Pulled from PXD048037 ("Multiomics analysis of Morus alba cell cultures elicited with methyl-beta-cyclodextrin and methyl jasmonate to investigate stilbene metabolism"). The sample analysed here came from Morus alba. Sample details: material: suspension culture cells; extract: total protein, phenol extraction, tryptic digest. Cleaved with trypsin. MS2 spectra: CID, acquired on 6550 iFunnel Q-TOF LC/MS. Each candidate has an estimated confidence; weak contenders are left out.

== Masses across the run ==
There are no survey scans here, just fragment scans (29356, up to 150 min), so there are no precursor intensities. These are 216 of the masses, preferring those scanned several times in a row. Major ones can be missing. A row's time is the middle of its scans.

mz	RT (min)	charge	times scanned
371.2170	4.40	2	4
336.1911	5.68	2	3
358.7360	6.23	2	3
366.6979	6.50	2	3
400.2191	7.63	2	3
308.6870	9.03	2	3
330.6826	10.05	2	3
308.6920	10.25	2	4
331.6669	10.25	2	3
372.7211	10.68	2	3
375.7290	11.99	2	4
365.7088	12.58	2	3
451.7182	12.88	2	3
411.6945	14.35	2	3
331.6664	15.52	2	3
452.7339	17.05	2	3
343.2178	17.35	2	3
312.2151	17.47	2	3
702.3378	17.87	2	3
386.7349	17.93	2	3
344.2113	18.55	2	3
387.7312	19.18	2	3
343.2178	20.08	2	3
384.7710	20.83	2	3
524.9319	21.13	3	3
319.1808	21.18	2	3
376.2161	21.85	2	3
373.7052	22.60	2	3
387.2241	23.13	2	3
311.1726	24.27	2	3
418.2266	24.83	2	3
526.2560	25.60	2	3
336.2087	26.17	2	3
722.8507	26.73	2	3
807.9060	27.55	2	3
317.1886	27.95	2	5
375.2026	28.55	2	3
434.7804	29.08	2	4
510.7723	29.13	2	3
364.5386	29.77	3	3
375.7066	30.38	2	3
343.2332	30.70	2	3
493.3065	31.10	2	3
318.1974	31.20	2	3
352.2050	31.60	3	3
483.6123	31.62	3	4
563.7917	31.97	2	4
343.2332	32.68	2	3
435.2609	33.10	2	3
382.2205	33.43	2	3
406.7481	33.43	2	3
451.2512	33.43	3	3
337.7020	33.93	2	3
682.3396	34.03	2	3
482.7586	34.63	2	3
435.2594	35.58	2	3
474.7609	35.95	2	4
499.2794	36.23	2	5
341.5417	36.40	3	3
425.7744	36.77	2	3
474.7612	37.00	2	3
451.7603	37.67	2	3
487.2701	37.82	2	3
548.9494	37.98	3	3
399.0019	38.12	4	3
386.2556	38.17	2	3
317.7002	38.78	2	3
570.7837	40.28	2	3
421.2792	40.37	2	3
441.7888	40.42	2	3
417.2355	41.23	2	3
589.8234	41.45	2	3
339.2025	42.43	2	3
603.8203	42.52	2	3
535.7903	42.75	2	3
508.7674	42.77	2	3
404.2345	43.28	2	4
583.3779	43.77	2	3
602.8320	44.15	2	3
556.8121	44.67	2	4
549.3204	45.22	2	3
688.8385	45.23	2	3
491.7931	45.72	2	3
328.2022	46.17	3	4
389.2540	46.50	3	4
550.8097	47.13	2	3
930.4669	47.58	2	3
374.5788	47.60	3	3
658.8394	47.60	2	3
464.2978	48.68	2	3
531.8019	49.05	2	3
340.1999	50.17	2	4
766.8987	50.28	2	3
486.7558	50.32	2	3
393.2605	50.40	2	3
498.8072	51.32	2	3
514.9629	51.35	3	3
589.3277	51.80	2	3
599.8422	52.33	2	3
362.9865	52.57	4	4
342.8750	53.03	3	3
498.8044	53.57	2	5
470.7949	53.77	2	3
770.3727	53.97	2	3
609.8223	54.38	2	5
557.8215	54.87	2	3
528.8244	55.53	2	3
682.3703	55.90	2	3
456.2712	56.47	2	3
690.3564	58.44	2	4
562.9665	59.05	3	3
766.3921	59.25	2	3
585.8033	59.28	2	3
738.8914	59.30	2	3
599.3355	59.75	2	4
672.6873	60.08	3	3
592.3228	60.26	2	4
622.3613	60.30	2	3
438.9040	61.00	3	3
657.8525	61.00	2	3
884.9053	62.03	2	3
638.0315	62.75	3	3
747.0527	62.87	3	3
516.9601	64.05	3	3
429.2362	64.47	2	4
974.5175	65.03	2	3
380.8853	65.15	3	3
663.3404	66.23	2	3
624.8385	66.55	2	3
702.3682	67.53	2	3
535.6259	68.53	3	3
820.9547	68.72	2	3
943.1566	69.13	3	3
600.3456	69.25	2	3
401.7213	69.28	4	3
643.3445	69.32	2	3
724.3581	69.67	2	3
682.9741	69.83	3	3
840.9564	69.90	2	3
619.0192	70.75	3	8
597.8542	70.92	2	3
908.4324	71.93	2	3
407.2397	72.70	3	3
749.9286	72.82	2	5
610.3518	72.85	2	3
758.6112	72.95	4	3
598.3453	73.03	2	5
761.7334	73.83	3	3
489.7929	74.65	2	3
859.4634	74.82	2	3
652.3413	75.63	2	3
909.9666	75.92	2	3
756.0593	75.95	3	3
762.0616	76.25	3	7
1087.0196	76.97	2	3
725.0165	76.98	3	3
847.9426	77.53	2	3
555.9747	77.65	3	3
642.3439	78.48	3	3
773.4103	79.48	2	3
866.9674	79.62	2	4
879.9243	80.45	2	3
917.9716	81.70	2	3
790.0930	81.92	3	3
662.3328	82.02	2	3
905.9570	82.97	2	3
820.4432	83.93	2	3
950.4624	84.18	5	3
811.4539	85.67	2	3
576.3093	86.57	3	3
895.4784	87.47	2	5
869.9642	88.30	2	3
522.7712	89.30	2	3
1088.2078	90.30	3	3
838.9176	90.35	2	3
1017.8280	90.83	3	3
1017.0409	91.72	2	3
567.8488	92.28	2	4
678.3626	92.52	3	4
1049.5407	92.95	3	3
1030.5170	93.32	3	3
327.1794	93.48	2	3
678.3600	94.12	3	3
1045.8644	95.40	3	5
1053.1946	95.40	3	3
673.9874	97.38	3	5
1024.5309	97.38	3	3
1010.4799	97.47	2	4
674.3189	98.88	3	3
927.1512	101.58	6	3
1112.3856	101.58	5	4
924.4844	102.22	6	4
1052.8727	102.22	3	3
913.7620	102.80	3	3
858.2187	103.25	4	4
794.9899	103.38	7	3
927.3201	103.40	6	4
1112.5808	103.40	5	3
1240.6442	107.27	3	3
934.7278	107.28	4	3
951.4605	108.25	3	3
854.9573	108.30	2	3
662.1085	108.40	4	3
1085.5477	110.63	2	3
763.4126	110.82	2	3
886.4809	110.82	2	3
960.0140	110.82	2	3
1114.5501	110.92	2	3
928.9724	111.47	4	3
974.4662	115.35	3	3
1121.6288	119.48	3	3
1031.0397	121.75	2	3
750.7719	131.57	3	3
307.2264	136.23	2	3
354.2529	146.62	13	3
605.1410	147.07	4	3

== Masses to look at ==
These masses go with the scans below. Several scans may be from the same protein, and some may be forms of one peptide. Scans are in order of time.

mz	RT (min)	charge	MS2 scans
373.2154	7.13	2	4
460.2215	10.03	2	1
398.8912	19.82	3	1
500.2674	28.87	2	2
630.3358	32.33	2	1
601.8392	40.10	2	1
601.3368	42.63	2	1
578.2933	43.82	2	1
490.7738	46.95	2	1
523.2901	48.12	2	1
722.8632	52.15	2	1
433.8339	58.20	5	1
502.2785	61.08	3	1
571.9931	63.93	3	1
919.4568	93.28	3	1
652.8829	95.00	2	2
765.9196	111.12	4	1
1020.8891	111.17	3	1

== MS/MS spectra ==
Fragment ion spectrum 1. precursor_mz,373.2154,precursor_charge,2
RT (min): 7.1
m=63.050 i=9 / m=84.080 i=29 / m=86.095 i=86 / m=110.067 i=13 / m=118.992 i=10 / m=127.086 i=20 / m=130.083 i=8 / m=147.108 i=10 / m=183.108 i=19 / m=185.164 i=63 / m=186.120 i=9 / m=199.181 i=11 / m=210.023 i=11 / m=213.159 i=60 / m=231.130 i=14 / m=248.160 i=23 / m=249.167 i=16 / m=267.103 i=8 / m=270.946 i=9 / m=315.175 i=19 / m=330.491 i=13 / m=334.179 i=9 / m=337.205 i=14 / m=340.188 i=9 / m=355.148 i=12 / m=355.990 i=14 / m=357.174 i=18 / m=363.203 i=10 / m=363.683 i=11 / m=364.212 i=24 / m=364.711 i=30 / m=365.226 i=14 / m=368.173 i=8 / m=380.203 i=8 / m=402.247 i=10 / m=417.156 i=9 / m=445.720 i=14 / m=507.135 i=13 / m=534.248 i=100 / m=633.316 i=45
Fragment assignments: no assignments
ID: none found

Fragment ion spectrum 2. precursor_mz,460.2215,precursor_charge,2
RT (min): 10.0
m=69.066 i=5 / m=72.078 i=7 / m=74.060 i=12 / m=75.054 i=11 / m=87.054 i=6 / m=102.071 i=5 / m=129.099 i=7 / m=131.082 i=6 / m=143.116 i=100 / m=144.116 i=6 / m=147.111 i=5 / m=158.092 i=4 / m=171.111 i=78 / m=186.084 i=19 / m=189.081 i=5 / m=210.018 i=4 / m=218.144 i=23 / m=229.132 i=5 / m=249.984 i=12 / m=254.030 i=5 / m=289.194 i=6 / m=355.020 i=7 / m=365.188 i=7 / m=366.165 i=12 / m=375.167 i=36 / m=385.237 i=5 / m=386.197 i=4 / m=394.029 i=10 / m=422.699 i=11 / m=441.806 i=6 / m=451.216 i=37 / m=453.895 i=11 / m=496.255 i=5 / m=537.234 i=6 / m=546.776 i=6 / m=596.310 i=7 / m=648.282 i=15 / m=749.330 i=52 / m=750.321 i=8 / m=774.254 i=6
Fragment assignments: {"y1 +K": 147.111, "y6": 648.282, "y7 +T": 749.330, "y7++": 375.167, "b2 +GI": 171.111, "y4-H2O": 386.197, "y7-H2O++": 366.165, "y8-H2O++": 422.699, "a2": 143.116, "precursor-H2O++": 451.216, "imm T": 74.060}
ID: GITDEDAAK
Estimated probability: 90%
Source protein: Succinate--CoA ligase [ADP-forming] subunit beta, mitochondrial (L484_005931, W9R0G6, Morus notabilis)

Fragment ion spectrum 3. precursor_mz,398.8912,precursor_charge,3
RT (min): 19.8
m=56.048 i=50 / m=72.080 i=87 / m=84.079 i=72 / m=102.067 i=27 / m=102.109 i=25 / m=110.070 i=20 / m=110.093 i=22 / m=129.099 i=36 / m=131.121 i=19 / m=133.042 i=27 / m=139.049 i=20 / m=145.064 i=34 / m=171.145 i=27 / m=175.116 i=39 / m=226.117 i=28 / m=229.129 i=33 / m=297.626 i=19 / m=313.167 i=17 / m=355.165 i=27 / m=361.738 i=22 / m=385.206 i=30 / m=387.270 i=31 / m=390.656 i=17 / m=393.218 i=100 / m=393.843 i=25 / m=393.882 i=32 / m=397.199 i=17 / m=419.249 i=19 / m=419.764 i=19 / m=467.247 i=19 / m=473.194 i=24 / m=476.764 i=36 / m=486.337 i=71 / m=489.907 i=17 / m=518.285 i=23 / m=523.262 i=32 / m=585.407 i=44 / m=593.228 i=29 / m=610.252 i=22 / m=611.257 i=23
Fragment assignments: {"y1 +R": 175.116, "y3 +LV": 387.270, "y4 +V": 486.337, "y5 +V": 585.407, "y6++ +H": 361.738, "y7++ +D": 419.249, "y8++ +D": 476.764, "b4": 473.194, "b5 +H": 610.252, "b6++ +V": 355.165, "b2-NH3": 226.117, "b5-NH3": 593.228, "precursor-NH3+++": 393.218, "imm V": 72.080, "imm K-NH3": 84.079, "imm H": 110.070}
ID: KNDDHVVLVR
Estimated probability: 99%
Source protein: 14-3-3-like protein B (L484_002824, W9RQ92, Morus notabilis)

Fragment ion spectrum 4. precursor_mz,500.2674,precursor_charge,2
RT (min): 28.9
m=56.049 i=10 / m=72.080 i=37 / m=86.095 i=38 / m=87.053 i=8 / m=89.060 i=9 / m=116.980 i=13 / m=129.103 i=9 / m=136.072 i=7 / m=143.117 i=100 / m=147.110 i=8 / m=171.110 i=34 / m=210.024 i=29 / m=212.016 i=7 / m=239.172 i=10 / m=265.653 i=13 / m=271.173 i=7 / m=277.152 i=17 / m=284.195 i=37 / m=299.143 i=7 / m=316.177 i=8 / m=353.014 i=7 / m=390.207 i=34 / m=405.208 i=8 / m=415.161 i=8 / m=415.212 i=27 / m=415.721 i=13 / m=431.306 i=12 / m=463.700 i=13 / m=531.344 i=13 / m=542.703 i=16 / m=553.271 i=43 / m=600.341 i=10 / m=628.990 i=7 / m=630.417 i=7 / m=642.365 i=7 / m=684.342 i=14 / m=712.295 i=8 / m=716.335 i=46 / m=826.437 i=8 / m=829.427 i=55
Fragment assignments: {"y3 +SQR": 390.207, "y4 +Y": 553.271, "y5 +Y": 716.335, "y6 +L": 829.427, "y6++": 415.212, "b2 +AV": 171.110, "b3 +L": 284.195, "a2": 143.117, "internal LY": 277.152, "imm V": 72.080, "imm L/I": 86.095}
ID: AVLYYSQR
Estimated probability: 95%
Source protein: Putative 12-oxophytodienoate reductase 11 (L484_014299, W9S0R4, Morus notabilis)

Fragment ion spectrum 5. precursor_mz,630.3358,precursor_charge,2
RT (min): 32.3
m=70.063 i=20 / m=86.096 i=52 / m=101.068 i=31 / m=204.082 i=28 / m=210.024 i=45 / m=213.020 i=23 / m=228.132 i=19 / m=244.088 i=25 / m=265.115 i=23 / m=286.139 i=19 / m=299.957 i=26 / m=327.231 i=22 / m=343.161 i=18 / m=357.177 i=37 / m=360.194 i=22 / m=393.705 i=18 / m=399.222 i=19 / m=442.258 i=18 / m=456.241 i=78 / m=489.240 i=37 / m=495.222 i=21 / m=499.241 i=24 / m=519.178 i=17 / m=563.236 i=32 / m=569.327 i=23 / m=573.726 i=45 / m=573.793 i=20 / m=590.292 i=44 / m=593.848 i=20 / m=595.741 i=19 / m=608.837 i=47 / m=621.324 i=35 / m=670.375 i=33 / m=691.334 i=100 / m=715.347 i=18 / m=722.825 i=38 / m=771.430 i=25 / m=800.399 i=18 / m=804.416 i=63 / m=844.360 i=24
Fragment assignments: {"y3 +NAR": 360.194, "y4 +E": 489.240, "y5 +T": 590.292, "y6 +T": 691.334, "y7 +L": 804.416, "y11++": 573.793, "b3 +LGG": 228.132, "b4 +E": 357.177, "b5 +V": 456.241, "b6 +L": 569.327, "b7 +T": 670.375, "b8 +T": 771.430, "y7-H2O++": 393.705, "precursor-H2O++": 621.324, "internal GEV": 286.139, "internal GGEV": 343.161, "internal GEVL": 399.222, "imm L/I": 86.096}
ID: LGGEVLTTENAR
Estimated probability: 99%
Source protein: aspartate carbamoyltransferase (L484_012465, W9R0R5, Morus notabilis)

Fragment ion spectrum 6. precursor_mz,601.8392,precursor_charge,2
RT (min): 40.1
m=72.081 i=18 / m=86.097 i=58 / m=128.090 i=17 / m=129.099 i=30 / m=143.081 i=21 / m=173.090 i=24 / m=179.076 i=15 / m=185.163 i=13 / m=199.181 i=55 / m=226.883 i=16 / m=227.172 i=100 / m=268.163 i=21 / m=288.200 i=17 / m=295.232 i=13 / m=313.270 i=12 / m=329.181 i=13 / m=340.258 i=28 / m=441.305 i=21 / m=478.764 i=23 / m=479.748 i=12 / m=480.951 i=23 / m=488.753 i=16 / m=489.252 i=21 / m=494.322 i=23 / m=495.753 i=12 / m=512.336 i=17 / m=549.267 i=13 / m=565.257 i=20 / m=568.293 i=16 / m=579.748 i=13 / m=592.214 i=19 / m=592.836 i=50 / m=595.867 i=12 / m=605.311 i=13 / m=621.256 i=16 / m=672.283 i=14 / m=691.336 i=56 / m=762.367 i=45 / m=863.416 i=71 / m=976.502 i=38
Fragment assignments: {"y7": 691.336, "y8 +A": 762.367, "y9 +T": 863.416, "y10 +L": 976.502, "y10++": 488.753, "b2 +LL": 227.172, "b3 +L": 340.258, "b4 +T": 441.305, "b5 +A": 512.336, "y10-H2O++": 479.748, "a2": 199.181, "precursor-H2O++": 592.836, "internal TA": 173.090, "imm L/I": 86.097}
ID: LLLTAGSATAER
Estimated probability: 90%
Source protein: UVR domain-containing protein (L484_010284, W9QY16, Morus notabilis)

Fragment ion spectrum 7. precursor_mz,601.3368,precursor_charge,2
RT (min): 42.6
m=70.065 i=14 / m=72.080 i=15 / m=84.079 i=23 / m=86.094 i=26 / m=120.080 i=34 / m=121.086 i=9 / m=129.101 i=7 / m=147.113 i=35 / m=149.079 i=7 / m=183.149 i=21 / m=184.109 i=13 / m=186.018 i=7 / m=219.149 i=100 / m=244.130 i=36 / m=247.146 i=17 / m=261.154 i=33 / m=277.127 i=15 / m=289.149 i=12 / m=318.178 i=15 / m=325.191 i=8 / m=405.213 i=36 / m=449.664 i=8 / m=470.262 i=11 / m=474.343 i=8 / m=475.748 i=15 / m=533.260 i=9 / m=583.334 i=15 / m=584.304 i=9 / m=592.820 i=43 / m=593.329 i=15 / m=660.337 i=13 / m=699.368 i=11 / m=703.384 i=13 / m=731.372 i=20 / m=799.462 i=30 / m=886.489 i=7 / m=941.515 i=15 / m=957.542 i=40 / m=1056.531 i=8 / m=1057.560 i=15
Fragment assignments: {"y1 +K": 147.113, "y2 +N": 261.154, "b5": 660.337, "b6 +A": 731.372, "b8 +PL": 941.515, "y1-H2O": 129.101, "y2-NH3": 244.130, "a6": 703.384, "precursor-NH3++": 592.820, "imm P": 70.065, "imm K-NH3": 84.079, "imm L/I": 86.094, "imm F": 120.080}
ID: RFELNAPLNK
Estimated probability: 90%
Source protein: Putative 12-oxophytodienoate reductase 11 (L484_014299, W9S0R4, Morus notabilis)

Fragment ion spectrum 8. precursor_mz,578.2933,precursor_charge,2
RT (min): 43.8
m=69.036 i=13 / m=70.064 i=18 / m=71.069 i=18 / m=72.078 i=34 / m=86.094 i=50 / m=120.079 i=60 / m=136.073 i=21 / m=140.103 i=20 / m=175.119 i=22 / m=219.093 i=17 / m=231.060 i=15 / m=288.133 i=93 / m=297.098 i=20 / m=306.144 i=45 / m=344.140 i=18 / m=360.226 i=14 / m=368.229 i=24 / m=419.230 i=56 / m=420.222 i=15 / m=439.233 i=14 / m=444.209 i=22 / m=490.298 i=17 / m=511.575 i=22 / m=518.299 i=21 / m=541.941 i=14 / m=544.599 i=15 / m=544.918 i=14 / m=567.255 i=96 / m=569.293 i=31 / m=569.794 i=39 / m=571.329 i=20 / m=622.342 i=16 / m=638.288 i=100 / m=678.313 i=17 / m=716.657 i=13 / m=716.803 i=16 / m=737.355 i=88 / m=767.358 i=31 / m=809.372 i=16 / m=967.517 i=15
Fragment assignments: {"y1 +R": 175.119, "y5": 567.255, "y6 +A": 638.288, "y7 +V": 737.355, "b3 +GTF": 306.144, "b4 +I": 419.230, "b5 +V": 518.299, "b3-H2O": 288.133, "b6-H2O": 571.329, "precursor-H2O++": 569.293, "internal FIV": 360.226, "imm L/I": 86.094, "imm F": 120.079, "imm Y": 136.073, "precursor-H2O++ isotope": 569.794}
ID: GTFIVAGGYDR
Estimated probability: 99%
Source protein: Putative 12-oxophytodienoate reductase 11 (L484_014299, W9S0R4, Morus notabilis)

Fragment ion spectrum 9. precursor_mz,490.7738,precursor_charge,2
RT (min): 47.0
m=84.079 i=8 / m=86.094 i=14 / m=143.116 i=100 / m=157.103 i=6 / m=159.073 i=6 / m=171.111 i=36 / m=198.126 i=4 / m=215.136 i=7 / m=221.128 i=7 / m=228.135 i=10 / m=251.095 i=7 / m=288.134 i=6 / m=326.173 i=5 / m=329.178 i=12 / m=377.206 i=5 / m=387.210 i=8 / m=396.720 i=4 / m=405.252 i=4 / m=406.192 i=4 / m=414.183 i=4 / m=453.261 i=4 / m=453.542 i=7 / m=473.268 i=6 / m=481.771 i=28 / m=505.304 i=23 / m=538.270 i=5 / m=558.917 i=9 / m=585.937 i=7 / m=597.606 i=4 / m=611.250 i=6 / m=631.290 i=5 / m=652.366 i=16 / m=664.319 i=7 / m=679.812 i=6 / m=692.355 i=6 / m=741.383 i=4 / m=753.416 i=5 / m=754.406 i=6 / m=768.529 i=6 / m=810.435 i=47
Fragment assignments: {"y5": 505.304, "y6 +F": 652.366, "y7 +T": 753.416, "y7++": 377.206, "y8 +G": 810.435, "b2 +GL": 171.111, "b3 +G": 228.135, "b4 +T": 329.178, "b7 +FTS": 664.319, "y8-H2O++": 396.720, "y9-H2O++": 453.261, "a2": 143.116, "precursor-H2O++": 481.771, "imm L/I": 86.094}
ID: GLGTFTSGLK
Estimated probability: 99%
Source protein: Succinate--CoA ligase [ADP-forming] subunit beta, mitochondrial (L484_005931, W9R0G6, Morus notabilis)

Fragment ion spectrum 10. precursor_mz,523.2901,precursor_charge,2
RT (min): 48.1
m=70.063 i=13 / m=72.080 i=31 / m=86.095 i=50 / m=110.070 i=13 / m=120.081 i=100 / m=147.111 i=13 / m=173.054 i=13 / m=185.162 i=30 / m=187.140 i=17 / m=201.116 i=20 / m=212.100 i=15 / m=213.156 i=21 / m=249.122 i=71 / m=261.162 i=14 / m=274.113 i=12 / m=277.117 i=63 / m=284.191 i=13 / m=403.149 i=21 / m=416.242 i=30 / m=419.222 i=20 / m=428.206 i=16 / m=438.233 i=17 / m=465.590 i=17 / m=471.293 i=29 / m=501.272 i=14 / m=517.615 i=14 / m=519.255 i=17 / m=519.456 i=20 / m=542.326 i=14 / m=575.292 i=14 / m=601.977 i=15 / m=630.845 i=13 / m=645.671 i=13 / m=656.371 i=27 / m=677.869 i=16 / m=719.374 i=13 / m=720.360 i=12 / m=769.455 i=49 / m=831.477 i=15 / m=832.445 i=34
Fragment assignments: {"y1 +K": 147.111, "y4 +PLN": 471.293, "y5 +A": 542.326, "y6 +N": 656.371, "y7 +L": 769.455, "b2 +FE": 277.117, "b5 +LNA": 575.292, "a2": 249.122, "imm P": 70.063, "imm L/I": 86.095, "imm F": 120.081}
ID: FELNAPLNK
Estimated probability: 99%
Source protein: Putative 12-oxophytodienoate reductase 11 (L484_014299, W9S0R4, Morus notabilis)

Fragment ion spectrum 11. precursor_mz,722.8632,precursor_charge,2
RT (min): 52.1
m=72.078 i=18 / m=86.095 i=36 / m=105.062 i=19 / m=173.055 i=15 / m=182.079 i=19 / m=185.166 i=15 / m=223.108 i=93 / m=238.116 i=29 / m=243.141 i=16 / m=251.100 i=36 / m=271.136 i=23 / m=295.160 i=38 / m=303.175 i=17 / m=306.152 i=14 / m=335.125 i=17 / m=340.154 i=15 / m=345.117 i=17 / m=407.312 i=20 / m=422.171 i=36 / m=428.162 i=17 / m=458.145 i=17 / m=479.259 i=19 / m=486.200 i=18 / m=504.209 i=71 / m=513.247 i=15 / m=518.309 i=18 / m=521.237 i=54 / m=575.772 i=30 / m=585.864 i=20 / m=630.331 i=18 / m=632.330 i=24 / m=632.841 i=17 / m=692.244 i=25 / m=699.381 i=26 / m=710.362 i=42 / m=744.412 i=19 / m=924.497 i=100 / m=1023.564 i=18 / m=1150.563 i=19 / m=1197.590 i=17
Fragment assignments: {"y1 +Y": 182.079, "y2 +L": 295.160, "y6": 699.381, "y8 +PQ": 924.497, "y9 +V": 1023.564, "b2 +SY": 251.100, "b4 +GN": 422.171, "b5 +V": 521.237, "b11": 1150.563, "b12++ +L": 632.330, "b5-NH3": 504.209, "a2": 223.108, "internal PHAVL": 518.309, "imm V": 72.078, "imm L/I": 86.095}
ID: SYGNVPQPHAVLY
Estimated probability: 99%
Source protein: Putative 12-oxophytodienoate reductase 11 (L484_014299, W9S0R4, Morus notabilis)

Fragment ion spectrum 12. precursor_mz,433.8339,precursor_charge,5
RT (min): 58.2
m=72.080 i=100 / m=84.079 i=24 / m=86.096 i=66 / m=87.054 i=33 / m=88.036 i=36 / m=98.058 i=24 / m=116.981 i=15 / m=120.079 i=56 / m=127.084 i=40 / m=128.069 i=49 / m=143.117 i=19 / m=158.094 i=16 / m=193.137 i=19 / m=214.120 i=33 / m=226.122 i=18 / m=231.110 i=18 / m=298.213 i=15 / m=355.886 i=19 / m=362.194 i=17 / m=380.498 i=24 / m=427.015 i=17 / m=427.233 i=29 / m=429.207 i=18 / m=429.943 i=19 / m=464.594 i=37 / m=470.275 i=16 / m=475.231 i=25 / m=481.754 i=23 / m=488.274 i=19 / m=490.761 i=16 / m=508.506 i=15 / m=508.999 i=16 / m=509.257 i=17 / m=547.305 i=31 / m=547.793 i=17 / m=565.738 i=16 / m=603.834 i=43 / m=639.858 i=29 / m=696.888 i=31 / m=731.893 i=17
Fragment assignments: no assignments
ID: no peptide assigned

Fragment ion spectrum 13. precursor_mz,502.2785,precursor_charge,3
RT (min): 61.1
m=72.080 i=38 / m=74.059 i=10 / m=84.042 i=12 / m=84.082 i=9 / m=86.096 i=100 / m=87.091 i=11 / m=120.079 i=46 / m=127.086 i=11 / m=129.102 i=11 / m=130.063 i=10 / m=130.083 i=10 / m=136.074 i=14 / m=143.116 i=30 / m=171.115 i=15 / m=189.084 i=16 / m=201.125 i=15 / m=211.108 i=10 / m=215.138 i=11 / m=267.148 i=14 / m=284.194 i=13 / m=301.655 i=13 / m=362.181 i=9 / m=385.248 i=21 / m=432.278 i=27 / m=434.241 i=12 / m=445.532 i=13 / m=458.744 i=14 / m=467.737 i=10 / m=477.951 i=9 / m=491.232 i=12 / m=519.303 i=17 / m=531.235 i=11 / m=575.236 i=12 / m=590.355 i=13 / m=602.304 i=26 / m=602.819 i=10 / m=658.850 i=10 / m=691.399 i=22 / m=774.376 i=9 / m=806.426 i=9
Fragment assignments: {"y1++ +K": 74.059, "y4 +SVV": 432.278, "y6 +AS": 590.355, "y7 +T": 691.399, "y8 +D": 806.426, "y9++ +Q": 467.737, "b2 +GL": 171.115, "b3 +I": 284.194, "b4 +T": 385.248, "y1-H2O": 129.102, "y9-H2O++": 458.744, "y12-H2O++": 602.304, "y13-H2O++": 658.850, "a2": 143.116, "internal IT": 215.138, "imm V": 72.080, "imm K-NH3": 84.082, "imm L/I": 86.096}
ID: GLITSVQDTASSVVK
Estimated probability: 99%
Source protein: Plastid-lipid-associated protein (L484_014140, W9R965, Morus notabilis)

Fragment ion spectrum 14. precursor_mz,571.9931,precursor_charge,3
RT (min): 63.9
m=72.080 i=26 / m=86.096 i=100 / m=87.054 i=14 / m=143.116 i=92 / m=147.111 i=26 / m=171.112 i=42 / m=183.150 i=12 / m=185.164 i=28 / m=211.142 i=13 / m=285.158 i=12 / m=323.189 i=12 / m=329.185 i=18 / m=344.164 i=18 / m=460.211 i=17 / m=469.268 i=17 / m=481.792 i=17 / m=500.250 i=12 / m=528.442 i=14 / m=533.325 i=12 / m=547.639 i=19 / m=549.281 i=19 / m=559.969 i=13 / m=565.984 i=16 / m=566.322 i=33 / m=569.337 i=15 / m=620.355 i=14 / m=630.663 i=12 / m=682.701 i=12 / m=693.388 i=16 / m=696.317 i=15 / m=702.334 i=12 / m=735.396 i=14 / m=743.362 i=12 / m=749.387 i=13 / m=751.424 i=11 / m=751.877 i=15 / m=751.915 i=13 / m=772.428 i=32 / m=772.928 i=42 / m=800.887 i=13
Fragment assignments: no assignments
ID: no peptide assigned

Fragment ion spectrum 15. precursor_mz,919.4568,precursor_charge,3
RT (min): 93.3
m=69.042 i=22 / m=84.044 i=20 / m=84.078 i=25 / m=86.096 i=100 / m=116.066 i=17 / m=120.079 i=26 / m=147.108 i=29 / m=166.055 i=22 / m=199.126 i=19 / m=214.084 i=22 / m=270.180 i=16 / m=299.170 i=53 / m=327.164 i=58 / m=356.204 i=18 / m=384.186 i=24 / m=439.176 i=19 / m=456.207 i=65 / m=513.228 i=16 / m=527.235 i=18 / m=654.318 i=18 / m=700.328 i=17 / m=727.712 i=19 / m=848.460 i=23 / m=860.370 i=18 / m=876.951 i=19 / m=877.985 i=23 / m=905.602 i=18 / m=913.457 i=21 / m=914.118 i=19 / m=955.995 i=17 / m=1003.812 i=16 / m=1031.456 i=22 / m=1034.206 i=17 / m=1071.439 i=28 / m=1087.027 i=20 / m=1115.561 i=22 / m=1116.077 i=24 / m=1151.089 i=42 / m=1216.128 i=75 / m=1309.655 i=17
Fragment assignments: {"y17++": 955.995, "y20++ +GFD": 1115.561, "y21++ +A": 1151.089, "b2 +(+27.99)-NA": 214.084, "b3 +I": 327.164, "b4 +E": 456.207, "b5 +A": 527.235, "b4-NH3": 439.176, "a3": 299.170, "precursor-H2O+++": 913.457, "imm E-H2O": 84.044, "imm L/I": 86.096, "imm F": 120.079}
ID: (+27.99)-NAIEAGFDGVEIHAAHGYLIDQFLK
Estimated probability: 40%
Runners-up: something else, 60%
Source protein: a variant or close relative of Putative 12-oxophytodienoate reductase 11 (L484_014299, W9S0R4, Morus notabilis), if the peptide is right

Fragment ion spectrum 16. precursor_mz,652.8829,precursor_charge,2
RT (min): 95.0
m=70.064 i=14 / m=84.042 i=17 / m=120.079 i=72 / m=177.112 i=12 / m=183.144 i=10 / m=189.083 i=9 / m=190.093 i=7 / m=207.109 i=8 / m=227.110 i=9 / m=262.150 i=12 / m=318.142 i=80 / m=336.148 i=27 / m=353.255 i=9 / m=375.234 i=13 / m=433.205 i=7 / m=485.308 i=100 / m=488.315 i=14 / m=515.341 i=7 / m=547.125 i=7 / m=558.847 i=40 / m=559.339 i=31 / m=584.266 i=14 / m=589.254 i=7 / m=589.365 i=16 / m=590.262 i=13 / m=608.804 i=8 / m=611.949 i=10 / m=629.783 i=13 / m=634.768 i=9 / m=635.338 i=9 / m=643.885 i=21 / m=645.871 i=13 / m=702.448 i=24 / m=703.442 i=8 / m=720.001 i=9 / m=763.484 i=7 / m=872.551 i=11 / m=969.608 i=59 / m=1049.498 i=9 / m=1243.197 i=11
Fragment assignments: {"y2 +SR": 262.150, "y3 +L": 375.234, "y4 +L": 488.315, "y5 +T": 589.365, "y6 +L": 702.448, "y8 +GL": 872.551, "y9 +P": 969.608, "y9++": 485.308, "y10++ +F": 558.847, "b2 +TS": 189.083, "b4 +FP": 433.205, "b3-H2O": 318.142, "imm P": 70.064, "imm F": 120.079}
ID: TSFPGLLTLLSR
Estimated probability: 99%
Source protein: Plastid-lipid-associated protein (L484_014140, W9R965, Morus notabilis)

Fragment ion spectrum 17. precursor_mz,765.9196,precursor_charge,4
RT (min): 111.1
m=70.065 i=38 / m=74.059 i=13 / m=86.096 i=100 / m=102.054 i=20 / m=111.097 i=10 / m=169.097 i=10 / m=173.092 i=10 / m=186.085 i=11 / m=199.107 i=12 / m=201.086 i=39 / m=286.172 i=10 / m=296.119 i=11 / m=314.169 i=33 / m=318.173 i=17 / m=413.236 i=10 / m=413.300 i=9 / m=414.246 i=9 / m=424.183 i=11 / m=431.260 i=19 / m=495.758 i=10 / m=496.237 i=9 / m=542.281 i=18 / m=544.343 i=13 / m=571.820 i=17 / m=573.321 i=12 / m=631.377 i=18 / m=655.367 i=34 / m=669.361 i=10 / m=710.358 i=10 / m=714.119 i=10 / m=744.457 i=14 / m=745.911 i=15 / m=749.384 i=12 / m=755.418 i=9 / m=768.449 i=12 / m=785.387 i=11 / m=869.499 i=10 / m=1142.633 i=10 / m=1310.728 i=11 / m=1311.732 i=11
Fragment assignments: {"y1++ +K": 74.059, "y3 +NG": 318.173, "y4 +L": 431.260, "y5 +L": 544.343, "y6 +S": 631.377, "y7 +L": 744.457, "y11": 1142.633, "y11++": 571.820, "b2 +AE": 201.086, "b3 +I": 314.169, "b4 +V": 413.236, "b5 +E": 542.281, "b6 +L": 655.367, "b7 +I": 768.449, "b8 +T": 869.499, "b12": 1310.728, "y15-H2O++": 745.911, "a2": 173.092, "a3": 286.172, "internal PA": 169.097, "internal PT": 199.107, "internal PAPTE": 496.237, "imm P": 70.065, "imm L/I": 86.096, "imm E": 102.054, "b12 isotope": 1311.732}
ID: AEIVELITQLEAQNPTPAPTEALSLLNGK
Estimated probability: 99%
Source protein: Plastid-lipid-associated protein (L484_014140, W9R965, Morus notabilis)

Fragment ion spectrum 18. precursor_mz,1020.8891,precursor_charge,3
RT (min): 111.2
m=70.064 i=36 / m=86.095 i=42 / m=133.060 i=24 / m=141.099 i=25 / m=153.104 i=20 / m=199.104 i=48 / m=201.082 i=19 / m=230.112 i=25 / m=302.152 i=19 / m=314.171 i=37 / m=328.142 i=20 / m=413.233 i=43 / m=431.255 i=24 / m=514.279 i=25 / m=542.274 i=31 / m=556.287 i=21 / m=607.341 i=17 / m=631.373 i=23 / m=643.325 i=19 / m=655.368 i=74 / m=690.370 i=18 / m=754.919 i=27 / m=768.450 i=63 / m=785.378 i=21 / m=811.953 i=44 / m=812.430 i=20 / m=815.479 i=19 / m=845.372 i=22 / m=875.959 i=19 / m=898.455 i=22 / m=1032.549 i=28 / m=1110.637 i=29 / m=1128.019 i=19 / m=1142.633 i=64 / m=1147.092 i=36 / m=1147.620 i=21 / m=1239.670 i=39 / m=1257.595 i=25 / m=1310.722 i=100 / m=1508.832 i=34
The same neutral mass as scan 17, at another charge and at about the same time. The peaks in common include scan 17's b4, b5, b6, b7, b12, y4, y6 and y11.
Fragment assignments: {"y4": 431.255, "y6 +SL": 631.373, "y11": 1142.633, "y12++ +A": 607.341, "y15 +PTP": 1508.832, "y15++": 754.919, "y16++ +N": 811.953, "y17++ +Q": 875.959, "y20++ +LEA": 1032.549, "y22++ +TQ": 1147.092, "b3 +AEI": 314.171, "b4 +V": 413.233, "b5 +E": 542.274, "b6 +L": 655.368, "b7 +I": 768.450, "b10 +TQL": 1110.637, "b11 +E": 1239.670, "b12 +A": 1310.722, "internal TQ": 230.112, "imm P": 70.064, "imm L/I": 86.095}
ID: AEIVELITQLEAQNPTPAPTEALSLLNGK
Estimated probability: 99%
Source protein: Plastid-lipid-associated protein (L484_014140, W9R965, Morus notabilis)

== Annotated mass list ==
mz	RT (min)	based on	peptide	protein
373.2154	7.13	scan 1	no label	-
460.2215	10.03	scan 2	GITDEDAAK	Succinate--CoA ligase [ADP-forming] subunit beta, mitochondrial (W9R0G6)
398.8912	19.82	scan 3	KNDDHVVLVR	14-3-3-like protein B (W9RQ92)
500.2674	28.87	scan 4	AVLYYSQR	Putative 12-oxophytodienoate reductase 11 (W9S0R4)
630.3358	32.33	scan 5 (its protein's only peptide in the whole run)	LGGEVLTTENAR	aspartate carbamoyltransferase (W9R0R5) (rests on one peptide)
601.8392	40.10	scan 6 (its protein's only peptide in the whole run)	LLLTAGSATAER	UVR domain-containing protein (W9QY16) (rests on one peptide)
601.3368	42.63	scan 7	RFELNAPLNK	Putative 12-oxophytodienoate reductase 11 (W9S0R4)
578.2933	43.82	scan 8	GTFIVAGGYDR	Putative 12-oxophytodienoate reductase 11 (W9S0R4)
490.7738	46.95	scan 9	GLGTFTSGLK	Succinate--CoA ligase [ADP-forming] subunit beta, mitochondrial (W9R0G6)
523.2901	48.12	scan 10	FELNAPLNK	Putative 12-oxophytodienoate reductase 11 (W9S0R4)
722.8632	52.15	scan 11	SYGNVPQPHAVLY	Putative 12-oxophytodienoate reductase 11 (W9S0R4)
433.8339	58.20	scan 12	no label	-
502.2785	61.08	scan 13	GLITSVQDTASSVVK	Plastid-lipid-associated protein (W9R965)
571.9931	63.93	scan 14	no label	-
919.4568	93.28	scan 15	(+27.99)-NAIEAGFDGVEIHAAHGYLIDQFLK (only a guess)	a variant or close relative of Putative 12-oxophytodienoate reductase 11 (W9S0R4), if the peptide is right
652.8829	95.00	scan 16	TSFPGLLTLLSR	Plastid-lipid-associated protein (W9R965)
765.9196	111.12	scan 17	AEIVELITQLEAQNPTPAPTEALSLLNGK	Plastid-lipid-associated protein (W9R965)
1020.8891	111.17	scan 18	AEIVELITQLEAQNPTPAPTEALSLLNGK	Plastid-lipid-associated protein (W9R965)

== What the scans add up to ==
- Scans 2 and 9: 2 peptides of Succinate--CoA ligase [ADP-forming] subunit beta, mitochondrial (L484_005931, W9R0G6, Morus notabilis). These scans cover residues 84-93 and 189-197 of its 422 residues.
- Scans 4, 7, 8, 10 and 11: 5 peptides of Putative 12-oxophytodienoate reductase 11 (L484_014299, W9S0R4, Morus notabilis). These scans cover residues 37-53, 298-308 and 338-347 of its 372 residues. Scan 15 may belong here too.
- Scans 13, 16, 17 and 18: 3 peptides of Plastid-lipid-associated protein (L484_014140, W9R965, Morus notabilis). These scans cover residues 123-151, 157-168 and 257-271 of its 324 residues.